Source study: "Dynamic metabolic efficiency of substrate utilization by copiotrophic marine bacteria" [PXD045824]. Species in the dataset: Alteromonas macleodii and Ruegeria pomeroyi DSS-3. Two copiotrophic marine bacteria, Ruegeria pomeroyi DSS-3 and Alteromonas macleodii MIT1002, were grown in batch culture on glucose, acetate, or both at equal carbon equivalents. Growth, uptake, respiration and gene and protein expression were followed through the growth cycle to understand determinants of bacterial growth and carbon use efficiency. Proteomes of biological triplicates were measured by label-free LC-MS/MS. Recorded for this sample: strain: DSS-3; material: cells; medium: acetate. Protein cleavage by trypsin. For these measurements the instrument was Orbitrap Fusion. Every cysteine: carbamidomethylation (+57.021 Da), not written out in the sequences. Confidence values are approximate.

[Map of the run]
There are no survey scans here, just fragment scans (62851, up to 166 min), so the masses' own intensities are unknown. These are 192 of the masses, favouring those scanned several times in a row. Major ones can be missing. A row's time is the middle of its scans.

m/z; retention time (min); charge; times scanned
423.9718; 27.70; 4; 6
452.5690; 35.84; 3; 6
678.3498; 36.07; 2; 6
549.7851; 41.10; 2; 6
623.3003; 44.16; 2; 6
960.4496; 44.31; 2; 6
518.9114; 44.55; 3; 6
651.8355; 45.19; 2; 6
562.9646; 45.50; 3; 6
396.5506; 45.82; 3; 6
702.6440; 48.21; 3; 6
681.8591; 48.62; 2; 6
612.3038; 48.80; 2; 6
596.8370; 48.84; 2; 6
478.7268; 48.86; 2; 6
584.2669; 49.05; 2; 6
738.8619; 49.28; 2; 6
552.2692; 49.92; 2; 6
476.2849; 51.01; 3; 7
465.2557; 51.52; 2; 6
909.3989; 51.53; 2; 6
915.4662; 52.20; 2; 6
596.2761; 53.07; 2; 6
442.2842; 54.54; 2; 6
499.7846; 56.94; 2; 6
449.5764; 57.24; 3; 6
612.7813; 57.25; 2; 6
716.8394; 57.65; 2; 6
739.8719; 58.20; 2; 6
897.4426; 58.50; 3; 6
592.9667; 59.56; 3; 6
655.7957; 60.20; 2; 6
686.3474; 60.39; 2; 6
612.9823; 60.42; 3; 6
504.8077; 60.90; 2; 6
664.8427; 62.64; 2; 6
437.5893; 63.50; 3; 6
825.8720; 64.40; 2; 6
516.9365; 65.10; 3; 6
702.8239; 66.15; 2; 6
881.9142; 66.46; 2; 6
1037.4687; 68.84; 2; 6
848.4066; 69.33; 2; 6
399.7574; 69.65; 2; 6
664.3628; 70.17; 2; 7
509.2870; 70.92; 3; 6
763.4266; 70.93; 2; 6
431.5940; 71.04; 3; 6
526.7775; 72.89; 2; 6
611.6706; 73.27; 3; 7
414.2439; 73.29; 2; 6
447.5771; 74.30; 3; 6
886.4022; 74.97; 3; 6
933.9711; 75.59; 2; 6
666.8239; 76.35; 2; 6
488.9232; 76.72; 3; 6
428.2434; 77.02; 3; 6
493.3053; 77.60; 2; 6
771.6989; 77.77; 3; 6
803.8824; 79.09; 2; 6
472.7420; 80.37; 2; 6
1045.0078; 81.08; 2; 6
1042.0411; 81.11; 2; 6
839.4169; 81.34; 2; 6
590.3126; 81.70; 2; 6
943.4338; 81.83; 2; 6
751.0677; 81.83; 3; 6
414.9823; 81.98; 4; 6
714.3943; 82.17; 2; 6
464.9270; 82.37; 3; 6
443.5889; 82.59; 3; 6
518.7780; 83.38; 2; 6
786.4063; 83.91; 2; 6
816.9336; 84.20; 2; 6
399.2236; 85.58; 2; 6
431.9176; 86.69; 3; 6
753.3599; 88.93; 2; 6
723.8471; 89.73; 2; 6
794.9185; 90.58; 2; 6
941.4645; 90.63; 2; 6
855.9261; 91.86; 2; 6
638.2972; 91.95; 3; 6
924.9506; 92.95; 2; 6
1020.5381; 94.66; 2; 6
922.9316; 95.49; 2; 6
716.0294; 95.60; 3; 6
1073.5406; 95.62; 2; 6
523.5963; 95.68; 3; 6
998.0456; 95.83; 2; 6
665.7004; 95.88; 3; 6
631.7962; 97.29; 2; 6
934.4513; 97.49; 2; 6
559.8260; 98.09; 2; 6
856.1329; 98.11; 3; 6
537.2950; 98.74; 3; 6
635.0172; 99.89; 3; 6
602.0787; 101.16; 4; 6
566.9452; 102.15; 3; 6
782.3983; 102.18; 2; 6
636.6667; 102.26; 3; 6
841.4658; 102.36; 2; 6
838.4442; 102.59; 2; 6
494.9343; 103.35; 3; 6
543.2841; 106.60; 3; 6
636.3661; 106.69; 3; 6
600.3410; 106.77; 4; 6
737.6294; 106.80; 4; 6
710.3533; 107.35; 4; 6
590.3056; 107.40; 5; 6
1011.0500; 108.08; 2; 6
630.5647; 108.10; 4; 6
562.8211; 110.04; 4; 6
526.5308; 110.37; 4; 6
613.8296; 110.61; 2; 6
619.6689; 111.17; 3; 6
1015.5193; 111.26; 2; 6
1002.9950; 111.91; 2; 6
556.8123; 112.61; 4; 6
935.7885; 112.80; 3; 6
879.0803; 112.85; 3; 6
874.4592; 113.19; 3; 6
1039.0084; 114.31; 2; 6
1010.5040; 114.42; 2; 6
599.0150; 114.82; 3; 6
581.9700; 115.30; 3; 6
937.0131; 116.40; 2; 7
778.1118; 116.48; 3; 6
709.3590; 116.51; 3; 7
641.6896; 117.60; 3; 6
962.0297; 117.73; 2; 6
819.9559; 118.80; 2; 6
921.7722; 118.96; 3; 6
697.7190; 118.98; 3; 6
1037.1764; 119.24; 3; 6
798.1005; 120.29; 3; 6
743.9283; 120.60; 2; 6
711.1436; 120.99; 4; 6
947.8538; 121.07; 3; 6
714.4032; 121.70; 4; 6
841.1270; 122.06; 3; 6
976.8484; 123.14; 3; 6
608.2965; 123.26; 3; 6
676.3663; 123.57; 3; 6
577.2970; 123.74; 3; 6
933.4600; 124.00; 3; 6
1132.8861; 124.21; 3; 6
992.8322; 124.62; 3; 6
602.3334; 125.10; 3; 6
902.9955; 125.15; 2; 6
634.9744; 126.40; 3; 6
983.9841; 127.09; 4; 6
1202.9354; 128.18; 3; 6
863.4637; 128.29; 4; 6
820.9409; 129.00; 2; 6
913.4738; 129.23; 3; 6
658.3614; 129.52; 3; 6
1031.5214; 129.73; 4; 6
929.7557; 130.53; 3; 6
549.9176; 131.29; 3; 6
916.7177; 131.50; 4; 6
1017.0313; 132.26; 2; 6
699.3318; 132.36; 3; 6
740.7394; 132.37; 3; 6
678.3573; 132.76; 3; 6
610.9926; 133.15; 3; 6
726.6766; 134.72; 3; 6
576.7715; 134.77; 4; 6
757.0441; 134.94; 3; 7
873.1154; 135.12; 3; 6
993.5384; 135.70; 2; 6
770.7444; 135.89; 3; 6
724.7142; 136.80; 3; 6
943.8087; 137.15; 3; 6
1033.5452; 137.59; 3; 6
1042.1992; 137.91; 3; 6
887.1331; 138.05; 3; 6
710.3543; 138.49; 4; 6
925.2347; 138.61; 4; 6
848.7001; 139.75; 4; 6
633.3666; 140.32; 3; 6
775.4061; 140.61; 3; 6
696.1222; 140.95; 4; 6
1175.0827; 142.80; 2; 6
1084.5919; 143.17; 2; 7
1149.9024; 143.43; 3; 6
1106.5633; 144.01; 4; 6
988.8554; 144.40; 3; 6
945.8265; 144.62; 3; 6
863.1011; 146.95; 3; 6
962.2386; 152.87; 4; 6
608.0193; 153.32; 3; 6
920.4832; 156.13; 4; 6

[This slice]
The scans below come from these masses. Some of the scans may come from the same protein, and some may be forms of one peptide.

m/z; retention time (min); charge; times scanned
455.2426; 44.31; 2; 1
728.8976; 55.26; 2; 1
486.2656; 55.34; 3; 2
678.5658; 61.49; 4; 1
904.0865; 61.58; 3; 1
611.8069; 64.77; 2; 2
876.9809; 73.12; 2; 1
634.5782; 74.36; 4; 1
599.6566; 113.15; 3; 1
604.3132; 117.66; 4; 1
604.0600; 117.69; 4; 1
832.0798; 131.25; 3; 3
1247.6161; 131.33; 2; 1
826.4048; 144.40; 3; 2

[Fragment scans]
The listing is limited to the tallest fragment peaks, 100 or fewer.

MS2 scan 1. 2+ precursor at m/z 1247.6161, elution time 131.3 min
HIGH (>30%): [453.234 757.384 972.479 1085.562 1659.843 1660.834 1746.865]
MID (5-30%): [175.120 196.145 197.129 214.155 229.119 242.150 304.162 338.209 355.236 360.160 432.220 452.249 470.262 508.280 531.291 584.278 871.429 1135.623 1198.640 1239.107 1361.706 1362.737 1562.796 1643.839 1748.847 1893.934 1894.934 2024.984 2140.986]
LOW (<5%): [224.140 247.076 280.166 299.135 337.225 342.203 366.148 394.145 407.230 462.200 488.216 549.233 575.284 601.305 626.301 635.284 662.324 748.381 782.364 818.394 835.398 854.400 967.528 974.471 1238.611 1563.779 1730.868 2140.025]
Peak assignments:
1660.834  y(14) isotope
1659.843  y(14)
757.384  y(6)
1746.865  y(15)
453.234  b(4)-NH3
1085.562  y(9)
972.479  y(8)
214.155  a(2)
1894.934  y(16) isotope
1198.640  y(10)
432.220  y(3)
871.429  y(7)
452.249  b(4)-H2O
1893.934  y(16)
531.291  y(4)
242.150  b(2)
1361.706  y(11)
175.120  y(1)
470.262  b(4)
1239.107  p-NH3 2+
229.119  int LD
355.236  b(3)
584.278  b(5)-NH3
2024.984  y(17)
1562.796  y(13)
360.160  int LDM
304.162  y(2)
338.209  b(3)-NH3
601.305  b(5)
2140.025  y(18)
342.203  int ILD
1238.611  p-H2O 2+
462.200  int PSNY
854.400  y(7)-NH3
224.140  b(2)-H2O
835.398  b(7)
748.381  b(6)
299.135  int PSN
575.284  int PSNYL
366.148  int MFS
337.225  b(3)-H2O
394.145  int DMF
247.076  int DM
Top candidate: QILDMFSPSNYLLTNPEVQER
Probability correct: 0.99
From: Poly(3-hydroxyalkanoate) polymerase family protein (SPO0112, Q5LWS0)

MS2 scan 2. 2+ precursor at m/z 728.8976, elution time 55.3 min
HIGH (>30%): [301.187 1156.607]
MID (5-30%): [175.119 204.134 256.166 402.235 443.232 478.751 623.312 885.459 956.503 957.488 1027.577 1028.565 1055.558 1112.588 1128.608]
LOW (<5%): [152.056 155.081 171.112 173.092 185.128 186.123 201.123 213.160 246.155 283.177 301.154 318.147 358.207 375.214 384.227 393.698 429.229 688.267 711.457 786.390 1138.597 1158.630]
Peak assignments:
301.187  y(3)
1156.607  b(11)
204.134  y(2)
956.503  b(9)
402.235  y(4)
1055.558  b(10)
478.751  b(9) 2+
443.232  b(8) 2+
885.459  b(8)
375.214  b(3)
186.123  y(2)-H2O
1138.597  b(11)-H2O
283.177  y(3)-H2O
786.390  b(7)
155.081  int PG
384.227  y(4)-H2O
393.698  b(7) 2+
201.123  int VT
171.112  int VA
Top candidate: AFRPGQEVAVTPGK
Probability correct: 0.99
From: Poly(3-hydroxyalkanoate) polymerase family protein (SPO0112, Q5LWS0)

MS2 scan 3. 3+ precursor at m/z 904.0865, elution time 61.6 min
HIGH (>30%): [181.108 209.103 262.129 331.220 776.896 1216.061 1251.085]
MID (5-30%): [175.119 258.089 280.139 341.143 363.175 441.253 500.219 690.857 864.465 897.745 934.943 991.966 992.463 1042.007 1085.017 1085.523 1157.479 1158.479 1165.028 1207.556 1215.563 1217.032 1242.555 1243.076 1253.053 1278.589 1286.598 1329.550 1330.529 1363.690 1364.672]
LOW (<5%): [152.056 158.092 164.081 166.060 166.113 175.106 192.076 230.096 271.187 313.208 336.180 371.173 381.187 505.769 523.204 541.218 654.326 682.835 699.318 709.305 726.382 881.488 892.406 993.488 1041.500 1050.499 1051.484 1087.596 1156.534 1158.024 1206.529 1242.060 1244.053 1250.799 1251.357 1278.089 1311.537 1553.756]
Peak assignments:
209.103  b(2)
1251.085  y(22) 2+
181.108  a(2)
331.220  y(2)
1216.061  y(21) 2+ isotope
776.896  y(13) 2+
262.129  b(3)-H2O
1286.598  y(23) 2+
441.253  y(7) 2+
1215.563  y(21) 2+
175.119  y(1)
897.745  p-H2O 3+
280.139  b(3)
690.857  y(11) 2+
1085.523  y(19) 2+ isotope
864.465  y(7)-NH3
1165.028  y(20) 2+
1242.555  y(22)-NH3 2+
992.463  y(17) 2+ isotope
1042.007  y(18) 2+ isotope
1085.017  y(19) 2+
341.143  int PQD
1329.550  b(13)
991.966  y(17) 2+
1158.479  b(11) isotope
363.175  b(4)-H2O
500.219  int PCIE
1157.479  b(11)
1363.690  y(11)-NH3
934.943  y(16) 2+
258.089  int PC
1278.589  y(23)-NH3 2+ isotope
881.488  y(7)
654.326  y(5)-NH3
1278.089  y(23)-NH3 2+
1311.537  b(13)-H2O
336.180  y(5) 2+
505.769  y(8) 2+
1242.060  y(22)-H2O 2+
381.187  b(4)
709.305  b(7)-H2O
1041.500  y(18) 2+
523.204  b(5)-H2O
313.208  y(2)-H2O
1156.534  y(20)-NH3 2+
541.218  b(5)
166.113  y(2) 2+
726.382  y(12) 2+
371.173  int PCI
230.096  int PC-CO
158.092  y(1)-NH3
Top candidate: HAATCSVNSNDTAPCIEPLPQDRR selected as M+1
Probability correct: 0.99
From: Poly(3-hydroxyalkanoate) polymerase family protein (SPO0112, Q5LWS0)

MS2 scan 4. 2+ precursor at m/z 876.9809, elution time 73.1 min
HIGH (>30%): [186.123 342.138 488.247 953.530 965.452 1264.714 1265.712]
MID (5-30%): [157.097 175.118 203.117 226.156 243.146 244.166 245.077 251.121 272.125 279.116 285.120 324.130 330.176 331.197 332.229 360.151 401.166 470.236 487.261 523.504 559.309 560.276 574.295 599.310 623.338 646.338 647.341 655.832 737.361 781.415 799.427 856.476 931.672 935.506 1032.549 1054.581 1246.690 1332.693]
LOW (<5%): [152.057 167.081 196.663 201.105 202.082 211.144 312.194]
Peak assignments:
1265.712  y(12) isotope
1264.714  y(12)
953.530  y(9)
186.123  int GK
488.247  b(6)
342.138  b(5)-H2O
244.166  y(2)
331.197  y(3)
799.427  b(9)
330.176  int SGGK
360.151  b(5)
1054.581  y(10)
243.146  int GGK
647.341  y(6) isotope
646.338  y(6)
470.236  b(6)-H2O
285.120  b(4)-H2O
623.338  int PPISLD
781.415  b(9)-H2O
1246.690  y(12)-H2O
856.476  y(8)
226.156  y(2)-H2O
559.309  y(5)
312.194  int PLT
202.082  int GSG
211.144  int PL
Top candidate: TGSGGKPLTPPISLDSPK selected as M+1
Probability correct: 0.99
From: Poly(3-hydroxyalkanoate) polymerase family protein (SPO0112, Q5LWS0)

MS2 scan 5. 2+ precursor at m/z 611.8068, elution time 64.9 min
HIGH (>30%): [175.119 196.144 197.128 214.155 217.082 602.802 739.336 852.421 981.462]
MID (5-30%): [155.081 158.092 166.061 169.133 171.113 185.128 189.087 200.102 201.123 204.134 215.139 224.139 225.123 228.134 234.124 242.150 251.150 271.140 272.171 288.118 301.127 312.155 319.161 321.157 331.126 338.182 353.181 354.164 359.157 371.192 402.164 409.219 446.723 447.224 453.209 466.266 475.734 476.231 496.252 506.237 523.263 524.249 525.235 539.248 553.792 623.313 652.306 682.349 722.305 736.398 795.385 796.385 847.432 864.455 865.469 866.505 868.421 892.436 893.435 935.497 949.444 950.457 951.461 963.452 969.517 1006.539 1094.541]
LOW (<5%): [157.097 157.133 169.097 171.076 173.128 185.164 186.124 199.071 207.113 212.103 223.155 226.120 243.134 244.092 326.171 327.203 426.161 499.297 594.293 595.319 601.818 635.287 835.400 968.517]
Peak assignments:
739.336  y(6)
981.462  y(8)
214.155  a(2)
175.119  y(1)
852.421  y(7)
217.082  int SE
602.802  p-H2O 2+
523.263  y(4)
652.306  y(5)
225.123  b(2)-NH3
224.139  b(2)-H2O
189.087  int SE-CO
354.164  b(3)-NH3
353.181  b(3)-H2O
963.452  y(8)-H2O
242.150  b(2)
796.385  b(7)-H2O
409.219  y(3)
215.139  int IE-CO
158.092  y(1)-NH3
371.192  b(3)
338.182  y(2)
506.237  y(4)-NH3
722.305  y(6)-NH3
1094.541  y(9)
321.157  y(2)-NH3
331.126  int SEN
466.266  b(4)-H2O
201.123  int LS
402.164  int SENA
199.071  int SE-H2O
244.092  int EN
173.128  int LS-CO
835.400  y(7)-NH3
243.134  int IE
Top candidate: QIELSENAYR
Probability correct: 0.99
From: Poly(3-hydroxyalkanoate) polymerase family protein (SPO0112, Q5LWS0)

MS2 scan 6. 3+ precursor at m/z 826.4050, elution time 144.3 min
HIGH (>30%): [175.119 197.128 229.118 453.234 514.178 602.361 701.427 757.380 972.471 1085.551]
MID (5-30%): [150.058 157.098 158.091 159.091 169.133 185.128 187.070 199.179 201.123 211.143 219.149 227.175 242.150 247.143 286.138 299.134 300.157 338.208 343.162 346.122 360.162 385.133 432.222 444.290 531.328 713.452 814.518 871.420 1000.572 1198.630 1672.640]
Compared with scan 1, this peptide measures about 17.02 Da lighter. Recurring here: scan 1's y(1), y(3), y(6), y(7), y(8), y(9) and y(10). Shifted by that mass: scan 1's b(3) to 338.208, b(4) to 453.234.
Peak assignments:
453.234  b(4)
757.380  y(6)
229.118  int LD
972.471  y(8)
1085.551  y(9)
175.119  y(1)
197.128  a(2)
299.134  int PSN
338.208  b(3)
1198.630  y(10)
871.420  y(7)
201.123  int LD-CO
432.222  y(3)
227.175  int IL
199.179  int IL-CO
158.091  y(1)-NH3
Top candidate: (-17.03)-QILDMFSPSNYLLTNPEVQER
Probability correct: 0.90
From: Poly(3-hydroxyalkanoate) polymerase family protein (SPO0112, Q5LWS0)
Further peaks fit a co-eluting peptide: FVEAGKLDGAAAITEDALVASGLVR, charge 3, m/z 825.12; its peaks: b(2) 247.143, y(4) 444.290, y(6) 602.361, y(7) 701.427, y(10) 1000.572

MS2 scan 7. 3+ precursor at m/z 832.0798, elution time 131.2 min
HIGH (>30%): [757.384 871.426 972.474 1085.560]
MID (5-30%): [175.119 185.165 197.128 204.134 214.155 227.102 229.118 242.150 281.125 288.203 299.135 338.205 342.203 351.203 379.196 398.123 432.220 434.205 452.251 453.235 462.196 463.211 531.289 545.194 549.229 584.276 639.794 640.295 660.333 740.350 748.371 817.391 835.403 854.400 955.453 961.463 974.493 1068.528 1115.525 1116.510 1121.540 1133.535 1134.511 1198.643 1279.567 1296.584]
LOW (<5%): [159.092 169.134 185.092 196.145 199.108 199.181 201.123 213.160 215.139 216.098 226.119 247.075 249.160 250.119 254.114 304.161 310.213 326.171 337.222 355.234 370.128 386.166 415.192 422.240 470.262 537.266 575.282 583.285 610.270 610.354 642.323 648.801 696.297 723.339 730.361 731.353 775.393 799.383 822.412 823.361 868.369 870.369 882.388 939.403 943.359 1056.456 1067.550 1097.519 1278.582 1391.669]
The same neutral mass as scan 1, in a different charge state and at about the same time. The peaks in common include scan 1's y(2), y(3), y(4), y(6), y(7), y(8), y(9) and y(10).
Peak assignments:
757.384  y(6)
972.474  y(8)
1085.560  y(9)
871.426  y(7)
214.155  a(2)
453.235  b(4)-NH3
531.289  y(4)
175.119  y(1)
197.128  int LT-H2O
379.196  y(6) 2+
1198.643  y(10)
242.150  b(2)
432.220  y(3)
835.403  b(7)
299.135  int PSN
462.196  int PSNY
281.125  int PSN-H2O
227.102  int PE
229.118  int LD
1279.567  b(11)-NH3
660.333  y(5)
748.371  b(6)
817.391  b(7)-H2O
338.205  b(3)-NH3
452.251  b(4)-H2O
740.350  y(6)-NH3
342.203  int ILD
854.400  y(7)-NH3
1296.584  b(11)
1133.535  b(10)
1068.528  y(9)-NH3
584.276  b(5)-NH3
1116.510  b(10)-NH3
1115.525  b(10)-H2O
955.453  y(8)-NH3
216.098  int TN
199.108  int PE-CO
304.161  y(2)
185.092  int SP
386.166  int SPSN
642.323  y(5)-H2O
730.361  b(6)-H2O
1278.582  b(11)-H2O
575.282  int PSNYL
326.171  int PEV
355.234  b(3)
215.139  int LT
470.262  b(4)
583.285  b(5)-H2O
415.192  y(3)-NH3
201.123  int LD-CO
1067.550  y(9)-H2O
1391.669  b(12)-H2O
247.075  int DM
337.222  b(3)-H2O
Top candidate: QILDMFSPSNYLLTNPEVQER
Probability correct: 0.99
From: Poly(3-hydroxyalkanoate) polymerase family protein (SPO0112, Q5LWS0)

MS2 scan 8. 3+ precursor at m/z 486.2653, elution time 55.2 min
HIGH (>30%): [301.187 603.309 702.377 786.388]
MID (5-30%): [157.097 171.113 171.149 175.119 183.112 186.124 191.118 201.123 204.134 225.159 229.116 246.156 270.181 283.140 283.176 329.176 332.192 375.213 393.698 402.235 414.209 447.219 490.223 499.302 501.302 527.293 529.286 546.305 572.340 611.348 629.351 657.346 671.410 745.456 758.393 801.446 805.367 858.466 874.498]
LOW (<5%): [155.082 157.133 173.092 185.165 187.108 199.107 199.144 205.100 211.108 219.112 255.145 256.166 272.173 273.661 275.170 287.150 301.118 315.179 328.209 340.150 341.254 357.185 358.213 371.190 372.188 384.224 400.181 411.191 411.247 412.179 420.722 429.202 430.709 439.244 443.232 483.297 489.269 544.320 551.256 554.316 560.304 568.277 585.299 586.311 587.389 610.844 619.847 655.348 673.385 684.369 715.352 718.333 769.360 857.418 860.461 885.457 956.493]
The same neutral mass as scan 2, at another charge and at about the same time. The peaks in common include that scan's b(7), b(7) 2+, b(8), b(8) 2+, b(9), y(2), y(3) and y(4).
Peak assignments:
301.187  y(3)
786.388  b(7)
204.134  y(2)
572.340  y(6)
402.235  y(4)
270.181  int VAV
657.346  b(6)
758.393  a(7)
375.213  b(3)
191.118  a(2)
501.302  y(5)
393.698  b(7) 2+
529.286  b(5)
186.124  y(2)-H2O
329.176  b(6) 2+
629.351  a(6)
283.176  y(3)-H2O
671.410  y(7)
283.140  int PGQ
611.348  y(12)-H2O 2+ isotope
412.179  int PGQE
769.360  b(7)-NH3
384.224  y(4)-H2O
443.232  b(8) 2+
219.112  b(2)
956.493  b(9)
885.457  b(8)
610.844  y(12)-H2O 2+
439.244  int RPGQ
684.369  y(13)-H2O 2+
187.108  y(2)-NH3
619.847  y(12) 2+
Top candidate: AFRPGQEVAVTPGK
Probability correct: 0.90
From: Poly(3-hydroxyalkanoate) polymerase family protein (SPO0112, Q5LWS0)
Further peaks fit a co-eluting peptide: RAEGIQSDLDEAR, charge 3, m/z 487.24; its peaks: y(1) 175.119, y(2) 246.156, b(3) 357.185, b(4) 414.209, y(4) 490.223, b(5) 527.293, y(5) 603.309, b(6) 655.348, y(6) 718.333, y(7) 805.367

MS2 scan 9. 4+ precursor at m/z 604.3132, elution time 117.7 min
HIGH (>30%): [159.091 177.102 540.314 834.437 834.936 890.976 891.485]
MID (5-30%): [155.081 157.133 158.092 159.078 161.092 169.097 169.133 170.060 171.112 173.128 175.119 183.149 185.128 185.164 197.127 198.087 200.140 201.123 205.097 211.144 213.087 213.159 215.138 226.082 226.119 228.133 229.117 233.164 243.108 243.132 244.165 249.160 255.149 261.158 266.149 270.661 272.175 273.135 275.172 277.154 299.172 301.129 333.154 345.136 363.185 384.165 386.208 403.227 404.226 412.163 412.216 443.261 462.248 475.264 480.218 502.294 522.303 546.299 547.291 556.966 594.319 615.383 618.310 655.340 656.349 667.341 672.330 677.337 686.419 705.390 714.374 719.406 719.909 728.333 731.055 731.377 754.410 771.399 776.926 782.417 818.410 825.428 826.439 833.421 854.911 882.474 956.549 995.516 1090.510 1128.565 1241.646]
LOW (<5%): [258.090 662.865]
Peak assignments:
177.102  a(2)
540.314  y(6)
834.936  y(16) 2+ isotope
159.091  immonium W
834.437  y(16) 2+
891.485  y(17) 2+ isotope
890.976  y(17) 2+
205.097  b(2)
776.926  y(15) 2+
443.261  y(5)
719.909  y(14) 2+ isotope
201.123  y(2)-NH3
270.661  y(6) 2+
656.349  y(18) 3+
719.406  y(14) 2+
594.319  y(17) 3+
226.119  int PAG
882.474  y(17)-NH3 2+
825.428  y(16)-H2O 2+
275.172  y(3)
200.140  y(2)-H2O
462.248  y(10)-NH3 2+
266.149  int PPA
333.154  b(3)
662.865  y(13) 2+
Top candidate: GFQNWLDDLDRLQSGKPPAGAK selected as M+1
Probability correct: 0.98
From: Poly(3-hydroxyalkanoate) polymerase family protein (SPO0112, Q5LWS0)

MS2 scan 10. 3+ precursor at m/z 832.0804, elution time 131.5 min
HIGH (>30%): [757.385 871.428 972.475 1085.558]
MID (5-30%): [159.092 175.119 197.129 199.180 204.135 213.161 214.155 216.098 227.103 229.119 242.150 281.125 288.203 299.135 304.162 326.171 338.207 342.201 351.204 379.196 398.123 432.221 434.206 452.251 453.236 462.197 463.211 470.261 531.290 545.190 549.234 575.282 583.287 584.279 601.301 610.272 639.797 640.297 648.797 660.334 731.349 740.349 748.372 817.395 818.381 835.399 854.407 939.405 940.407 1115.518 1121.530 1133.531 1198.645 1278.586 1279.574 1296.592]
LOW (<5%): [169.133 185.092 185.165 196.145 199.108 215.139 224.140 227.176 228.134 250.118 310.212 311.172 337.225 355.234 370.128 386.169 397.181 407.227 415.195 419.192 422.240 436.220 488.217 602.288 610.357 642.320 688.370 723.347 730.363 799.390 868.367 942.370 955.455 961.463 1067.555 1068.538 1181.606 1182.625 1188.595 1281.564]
Same neutral mass as scan 1, at another charge and at about the same time. Shared peaks include scan 1's y(2), y(3), y(4), y(6), y(7), y(8), y(9) and y(10).
Peak assignments:
757.385  y(6)
972.475  y(8)
1085.558  y(9)
871.428  y(7)
214.155  a(2)
453.236  b(4)-NH3
531.290  y(4)
175.119  y(1)
242.150  b(2)
379.196  y(6) 2+
197.129  int LT-H2O
1279.574  b(11)-NH3
835.399  b(7)
299.135  int PSN
462.197  int PSNY
1198.645  y(10)
432.221  y(3)
817.395  b(7)-H2O
281.125  int PSN-H2O
229.119  int LD
1296.592  b(11)
660.334  y(5)
818.381  b(7)-NH3
1133.531  b(10)
1115.518  b(10)-H2O
227.103  int PE
1278.586  b(11)-H2O
854.407  y(7)-NH3
584.279  b(5)-NH3
748.372  b(6)
342.201  int ILD
452.251  b(4)-H2O
199.180  int IL-CO
583.287  b(5)-H2O
326.171  int PEV
575.282  int PSNYL
470.261  b(4)
731.349  b(6)-NH3
216.098  int TN
601.301  b(5)
338.207  b(3)-NH3
304.162  y(2)
642.320  y(5)-H2O
730.363  b(6)-H2O
224.140  b(2)-H2O
199.108  int PE-CO
1068.538  y(9)-NH3
185.092  int SP
386.169  int SPSN
955.455  y(8)-NH3
355.234  b(3)
419.192  int FSPS
215.139  int LT
337.225  b(3)-H2O
1067.555  y(9)-H2O
228.134  int VQ
688.370  int PSNYLL
415.195  y(3)-NH3
436.220  y(7) 2+
227.176  int IL
Top candidate: QILDMFSPSNYLLTNPEVQER
Probability correct: 0.99
From: Poly(3-hydroxyalkanoate) polymerase family protein (SPO0112, Q5LWS0)

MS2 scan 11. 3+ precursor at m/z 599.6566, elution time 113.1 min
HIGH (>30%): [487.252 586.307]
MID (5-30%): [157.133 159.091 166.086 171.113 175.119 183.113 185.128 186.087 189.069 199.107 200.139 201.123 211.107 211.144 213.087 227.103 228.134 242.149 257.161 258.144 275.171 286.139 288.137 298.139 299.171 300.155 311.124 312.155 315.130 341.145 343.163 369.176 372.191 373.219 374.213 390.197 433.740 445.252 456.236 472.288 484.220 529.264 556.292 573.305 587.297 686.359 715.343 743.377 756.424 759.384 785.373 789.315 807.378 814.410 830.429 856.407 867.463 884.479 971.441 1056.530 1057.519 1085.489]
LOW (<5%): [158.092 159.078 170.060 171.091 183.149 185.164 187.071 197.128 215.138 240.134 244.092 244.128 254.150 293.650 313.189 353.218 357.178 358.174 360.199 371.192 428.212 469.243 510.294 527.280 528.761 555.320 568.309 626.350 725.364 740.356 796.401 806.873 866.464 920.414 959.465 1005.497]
Peak assignments:
487.252  y(4)
756.424  y(7)
275.171  y(2)
258.144  y(2)-NH3
228.134  int GAV
341.145  int PDQ
814.410  b(9)
288.137  b(3)
189.069  b(2)
743.377  b(8)
867.463  y(8)-NH3
257.161  y(2)-H2O
286.139  int VDA
312.155  int VPD
299.171  int AVQ
433.740  y(8)-H2O 2+
300.155  int DAI
372.191  y(3)-H2O
884.479  y(8)
686.359  b(7)
390.197  y(3)
484.220  b(5)-H2O
242.149  int AIG
469.243  y(4)-H2O
244.128  y(4) 2+
371.192  int GVVD
796.401  b(9)-H2O
568.309  y(5)-H2O
313.189  int AIGA
866.464  y(8)-H2O
725.364  b(8)-H2O
357.178  int DAIG
Top candidate: MGVVDAIGAVQGIVPDQK
Probability correct: 0.99
From: Poly(3-hydroxyalkanoate) polymerase family protein (SPO0112, Q5LWS0)
Further peaks fit a co-eluting peptide: VGLDGLIAPEAWQAQAR, charge 3, m/z 598.99; its peaks: y(1) 175.119, y(3) 374.213, y(4) 445.252, y(6) 759.384, y(7) 830.429, y(8) 959.465

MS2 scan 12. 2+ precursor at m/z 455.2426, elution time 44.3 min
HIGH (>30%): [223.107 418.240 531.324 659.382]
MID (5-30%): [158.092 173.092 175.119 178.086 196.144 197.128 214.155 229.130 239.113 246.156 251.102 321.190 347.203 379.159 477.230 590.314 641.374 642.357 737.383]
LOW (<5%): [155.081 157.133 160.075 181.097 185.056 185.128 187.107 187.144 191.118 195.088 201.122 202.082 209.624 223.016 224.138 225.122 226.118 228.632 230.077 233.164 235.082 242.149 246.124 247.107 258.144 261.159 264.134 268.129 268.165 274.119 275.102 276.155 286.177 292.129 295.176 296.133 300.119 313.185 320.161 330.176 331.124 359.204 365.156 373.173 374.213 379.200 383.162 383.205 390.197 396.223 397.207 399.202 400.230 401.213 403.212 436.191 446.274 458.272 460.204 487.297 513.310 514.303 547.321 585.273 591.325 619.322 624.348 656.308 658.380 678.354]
Peak assignments:
223.107  a(2)
531.324  y(5)
418.240  y(4)
659.382  y(6)
175.119  y(1)
642.357  y(6)-NH3
321.190  y(6)-H2O 2+
251.102  b(2)
347.203  y(3)
379.159  b(3)
246.156  y(2)
214.155  int QI-CO
229.130  y(2)-NH3
641.374  y(6)-H2O
158.092  y(1)-NH3
292.129  int YQ
330.176  y(3)-NH3
401.213  y(4)-NH3
400.230  y(4)-H2O
242.149  int QI
514.303  y(5)-NH3
185.128  int IA
403.212  y(7)-NH3 2+
313.185  int QIA
157.133  int IA-CO
513.310  y(5)-H2O
286.177  int IAT
264.134  int YQ-CO
209.624  y(4) 2+
268.165  int IAT-H2O
Top candidate: SYQIATAR
Probability correct: 0.99
From: Poly(3-hydroxyalkanoate) polymerase family protein (SPO0112, Q5LWS0)
Further peaks fit a co-eluting peptide: TAFISNEK, charge 2, m/z 455.24; its peaks: b(2) 173.092, y(2) 276.155, b(3) 320.161, y(3) 390.197, y(4) 477.230, y(5) 590.314, y(6) 737.383

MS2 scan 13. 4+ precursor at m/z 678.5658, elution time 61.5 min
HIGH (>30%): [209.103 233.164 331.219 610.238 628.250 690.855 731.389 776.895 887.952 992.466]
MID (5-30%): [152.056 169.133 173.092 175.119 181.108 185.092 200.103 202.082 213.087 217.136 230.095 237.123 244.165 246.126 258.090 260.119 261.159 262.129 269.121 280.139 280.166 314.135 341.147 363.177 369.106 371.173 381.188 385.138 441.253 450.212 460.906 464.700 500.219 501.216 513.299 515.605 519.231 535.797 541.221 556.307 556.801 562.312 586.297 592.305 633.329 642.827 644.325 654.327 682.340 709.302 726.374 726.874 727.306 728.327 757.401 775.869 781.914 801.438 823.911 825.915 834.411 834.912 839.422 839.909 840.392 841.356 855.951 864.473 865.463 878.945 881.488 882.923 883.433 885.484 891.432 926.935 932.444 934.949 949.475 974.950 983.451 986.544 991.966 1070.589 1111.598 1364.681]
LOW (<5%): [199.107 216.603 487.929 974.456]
Peak assignments:
690.855  y(11) 2+
776.895  y(13) 2+
610.238  b(6)-H2O
331.219  y(2)
628.250  b(6)
992.466  y(17) 2+ isotope
209.103  b(2)
460.906  y(11) 3+
991.966  y(17) 2+
834.912  y(14) 2+ isotope
175.119  y(1)
726.874  y(12) 2+ isotope
834.411  y(14) 2+
726.374  y(12) 2+
709.302  b(7)-H2O
441.253  y(7) 2+
258.090  int PC
934.949  y(16) 2+
983.451  y(17)-NH3 2+
891.432  y(15) 2+
500.219  int PCIE
541.221  b(5)
864.473  y(7)-NH3
280.139  b(3)
381.188  b(4)
262.129  b(3)-H2O
841.356  b(8)
202.082  int NS
682.340  y(11)-NH3 2+
181.108  a(2)
341.147  int PQD
654.327  y(5)-NH3
633.329  y(10)-H2O 2+
173.092  int AT
881.488  y(7)
371.173  int PCI
230.095  int PC-CO
363.177  b(4)-H2O
882.923  y(15)-NH3 2+
464.700  b(9) 2+
562.312  y(9) 2+
Top candidate: HAATCSVNSNDTAPCIEPLPQDRR selected as M+2
Probability correct: 0.98
From: Poly(3-hydroxyalkanoate) polymerase family protein (SPO0112, Q5LWS0)

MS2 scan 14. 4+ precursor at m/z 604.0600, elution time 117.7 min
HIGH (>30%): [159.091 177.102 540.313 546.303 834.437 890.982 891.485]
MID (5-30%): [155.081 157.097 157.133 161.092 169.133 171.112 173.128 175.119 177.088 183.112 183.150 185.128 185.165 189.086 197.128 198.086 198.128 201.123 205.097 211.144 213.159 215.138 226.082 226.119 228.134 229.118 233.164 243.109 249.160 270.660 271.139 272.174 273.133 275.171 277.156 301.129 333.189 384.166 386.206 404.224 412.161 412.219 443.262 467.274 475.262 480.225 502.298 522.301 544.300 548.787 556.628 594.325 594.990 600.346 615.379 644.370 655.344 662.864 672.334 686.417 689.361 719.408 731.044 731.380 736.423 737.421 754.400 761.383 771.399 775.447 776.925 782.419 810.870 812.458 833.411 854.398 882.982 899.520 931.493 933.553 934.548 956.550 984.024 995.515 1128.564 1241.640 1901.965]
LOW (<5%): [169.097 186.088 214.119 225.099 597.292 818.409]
Peak assignments:
177.102  a(2)
540.313  y(6)
834.437  y(16) 2+
159.091  immonium W
891.485  y(17) 2+ isotope
890.982  y(17) 2+
205.097  b(2)
443.262  y(5)
776.925  y(15) 2+
556.628  y(16) 3+
270.660  y(6) 2+
201.123  y(2)-NH3
812.458  y(9)
719.408  y(14) 2+
662.864  y(13) 2+
594.325  y(17) 3+
984.024  y(18) 2+
275.171  y(3)
386.206  int LQSG
226.119  int PAG
Top candidate: GFQNWLDDLDRLQSGKPPAGAK
Probability correct: 0.99
From: Poly(3-hydroxyalkanoate) polymerase family protein (SPO0112, Q5LWS0)

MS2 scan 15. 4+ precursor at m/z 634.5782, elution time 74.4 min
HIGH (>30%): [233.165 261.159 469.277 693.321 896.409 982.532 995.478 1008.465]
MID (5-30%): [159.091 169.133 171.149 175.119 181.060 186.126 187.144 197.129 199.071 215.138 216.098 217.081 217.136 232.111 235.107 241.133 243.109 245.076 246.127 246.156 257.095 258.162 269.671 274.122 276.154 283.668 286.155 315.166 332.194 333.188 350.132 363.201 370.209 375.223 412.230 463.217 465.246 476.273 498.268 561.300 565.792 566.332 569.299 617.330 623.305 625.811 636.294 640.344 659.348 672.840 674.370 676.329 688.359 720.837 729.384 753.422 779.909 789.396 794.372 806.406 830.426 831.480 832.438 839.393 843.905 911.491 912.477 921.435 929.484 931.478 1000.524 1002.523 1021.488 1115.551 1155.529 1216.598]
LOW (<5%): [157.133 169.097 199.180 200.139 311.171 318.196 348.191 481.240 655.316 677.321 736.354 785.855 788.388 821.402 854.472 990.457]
Peak assignments:
469.277  b(5)
929.484  y(8)
283.668  b(6) 2+
332.194  b(7) 2+
412.230  y(3)
566.332  b(6)
465.246  y(8) 2+
832.438  y(7)
831.480  b(9)
1216.598  y(11)
659.348  b(14) 2+
370.209  b(4)
1000.524  y(9)
674.370  y(5)
1002.523  b(11)-NH3
1115.551  y(10)
Top candidate: SGKPVPPPAMGNALTDAPGTYVHQK selected as M+2
Probability correct: 0.98
From: Poly(3-hydroxyalkanoate) polymerase family protein (SPO0112, Q5LWS0)

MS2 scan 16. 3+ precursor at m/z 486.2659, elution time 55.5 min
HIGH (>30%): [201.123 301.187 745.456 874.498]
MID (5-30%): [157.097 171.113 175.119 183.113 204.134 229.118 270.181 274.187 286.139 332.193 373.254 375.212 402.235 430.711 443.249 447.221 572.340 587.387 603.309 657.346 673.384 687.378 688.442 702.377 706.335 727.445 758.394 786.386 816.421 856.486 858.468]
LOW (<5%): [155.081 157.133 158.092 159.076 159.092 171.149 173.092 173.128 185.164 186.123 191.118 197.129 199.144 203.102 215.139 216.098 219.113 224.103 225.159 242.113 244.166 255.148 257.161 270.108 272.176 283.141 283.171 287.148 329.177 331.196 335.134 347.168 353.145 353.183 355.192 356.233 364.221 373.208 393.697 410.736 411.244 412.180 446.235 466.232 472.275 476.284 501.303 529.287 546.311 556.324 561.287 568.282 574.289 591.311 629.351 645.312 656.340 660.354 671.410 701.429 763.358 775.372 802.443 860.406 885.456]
The same precursor as scan 8 and at about the same time. The peaks in common include that scan's b(7) 2+, b(8), y(2), y(3), y(4), y(5), y(6) and y(7).
Peak assignments:
301.187  y(3)
786.386  b(7)
572.340  y(6)
204.134  y(2)
758.394  a(7)
402.235  y(4)
657.346  b(6)
375.212  b(3)
191.118  a(2)
393.697  b(7) 2+
501.303  y(5)
186.123  y(2)-H2O
529.287  b(5)
329.177  b(6) 2+
629.351  a(6)
671.410  y(7)
219.113  b(2)
885.456  b(8)
Top candidate: AFRPGQEVAVTPGK
Probability correct: 0.99
From: Poly(3-hydroxyalkanoate) polymerase family protein (SPO0112, Q5LWS0)

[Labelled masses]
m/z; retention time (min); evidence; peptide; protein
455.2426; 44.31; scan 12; SYQIATAR; Poly(3-hydroxyalkanoate) polymerase family protein (Q5LWS0)
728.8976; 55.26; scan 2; AFRPGQEVAVTPGK; Poly(3-hydroxyalkanoate) polymerase family protein (Q5LWS0)
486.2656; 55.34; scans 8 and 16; AFRPGQEVAVTPGK; Poly(3-hydroxyalkanoate) polymerase family protein (Q5LWS0)
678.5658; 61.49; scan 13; HAATCSVNSNDTAPCIEPLPQDRR selected as M+2; Poly(3-hydroxyalkanoate) polymerase family protein (Q5LWS0)
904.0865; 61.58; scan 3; HAATCSVNSNDTAPCIEPLPQDRR selected as M+1; Poly(3-hydroxyalkanoate) polymerase family protein (Q5LWS0)
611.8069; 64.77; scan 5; QIELSENAYR; Poly(3-hydroxyalkanoate) polymerase family protein (Q5LWS0)
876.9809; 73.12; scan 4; TGSGGKPLTPPISLDSPK selected as M+1; Poly(3-hydroxyalkanoate) polymerase family protein (Q5LWS0)
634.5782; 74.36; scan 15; SGKPVPPPAMGNALTDAPGTYVHQK selected as M+2; Poly(3-hydroxyalkanoate) polymerase family protein (Q5LWS0)
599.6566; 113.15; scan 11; MGVVDAIGAVQGIVPDQK; Poly(3-hydroxyalkanoate) polymerase family protein (Q5LWS0)
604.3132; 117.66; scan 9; GFQNWLDDLDRLQSGKPPAGAK selected as M+1; Poly(3-hydroxyalkanoate) polymerase family protein (Q5LWS0)
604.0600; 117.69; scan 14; GFQNWLDDLDRLQSGKPPAGAK; Poly(3-hydroxyalkanoate) polymerase family protein (Q5LWS0)
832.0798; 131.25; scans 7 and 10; QILDMFSPSNYLLTNPEVQER; Poly(3-hydroxyalkanoate) polymerase family protein (Q5LWS0)
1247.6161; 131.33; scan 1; QILDMFSPSNYLLTNPEVQER; Poly(3-hydroxyalkanoate) polymerase family protein (Q5LWS0)
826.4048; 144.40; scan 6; (-17.03)-QILDMFSPSNYLLTNPEVQER; Poly(3-hydroxyalkanoate) polymerase family protein (Q5LWS0)

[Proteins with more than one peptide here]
- Scans 1, 2, 3, 4, 5, 6, 7, 8, 9, 10, 11, 12, 13, 14, 15 and 16: 9 peptides of Poly(3-hydroxyalkanoate) polymerase family protein (SPO0112, Q5LWS0). These scans cover residues 19-36, 91-100, 108-131, 180-200, 212-247, 327-344, 548-555 and 589-613 of its 613 residues.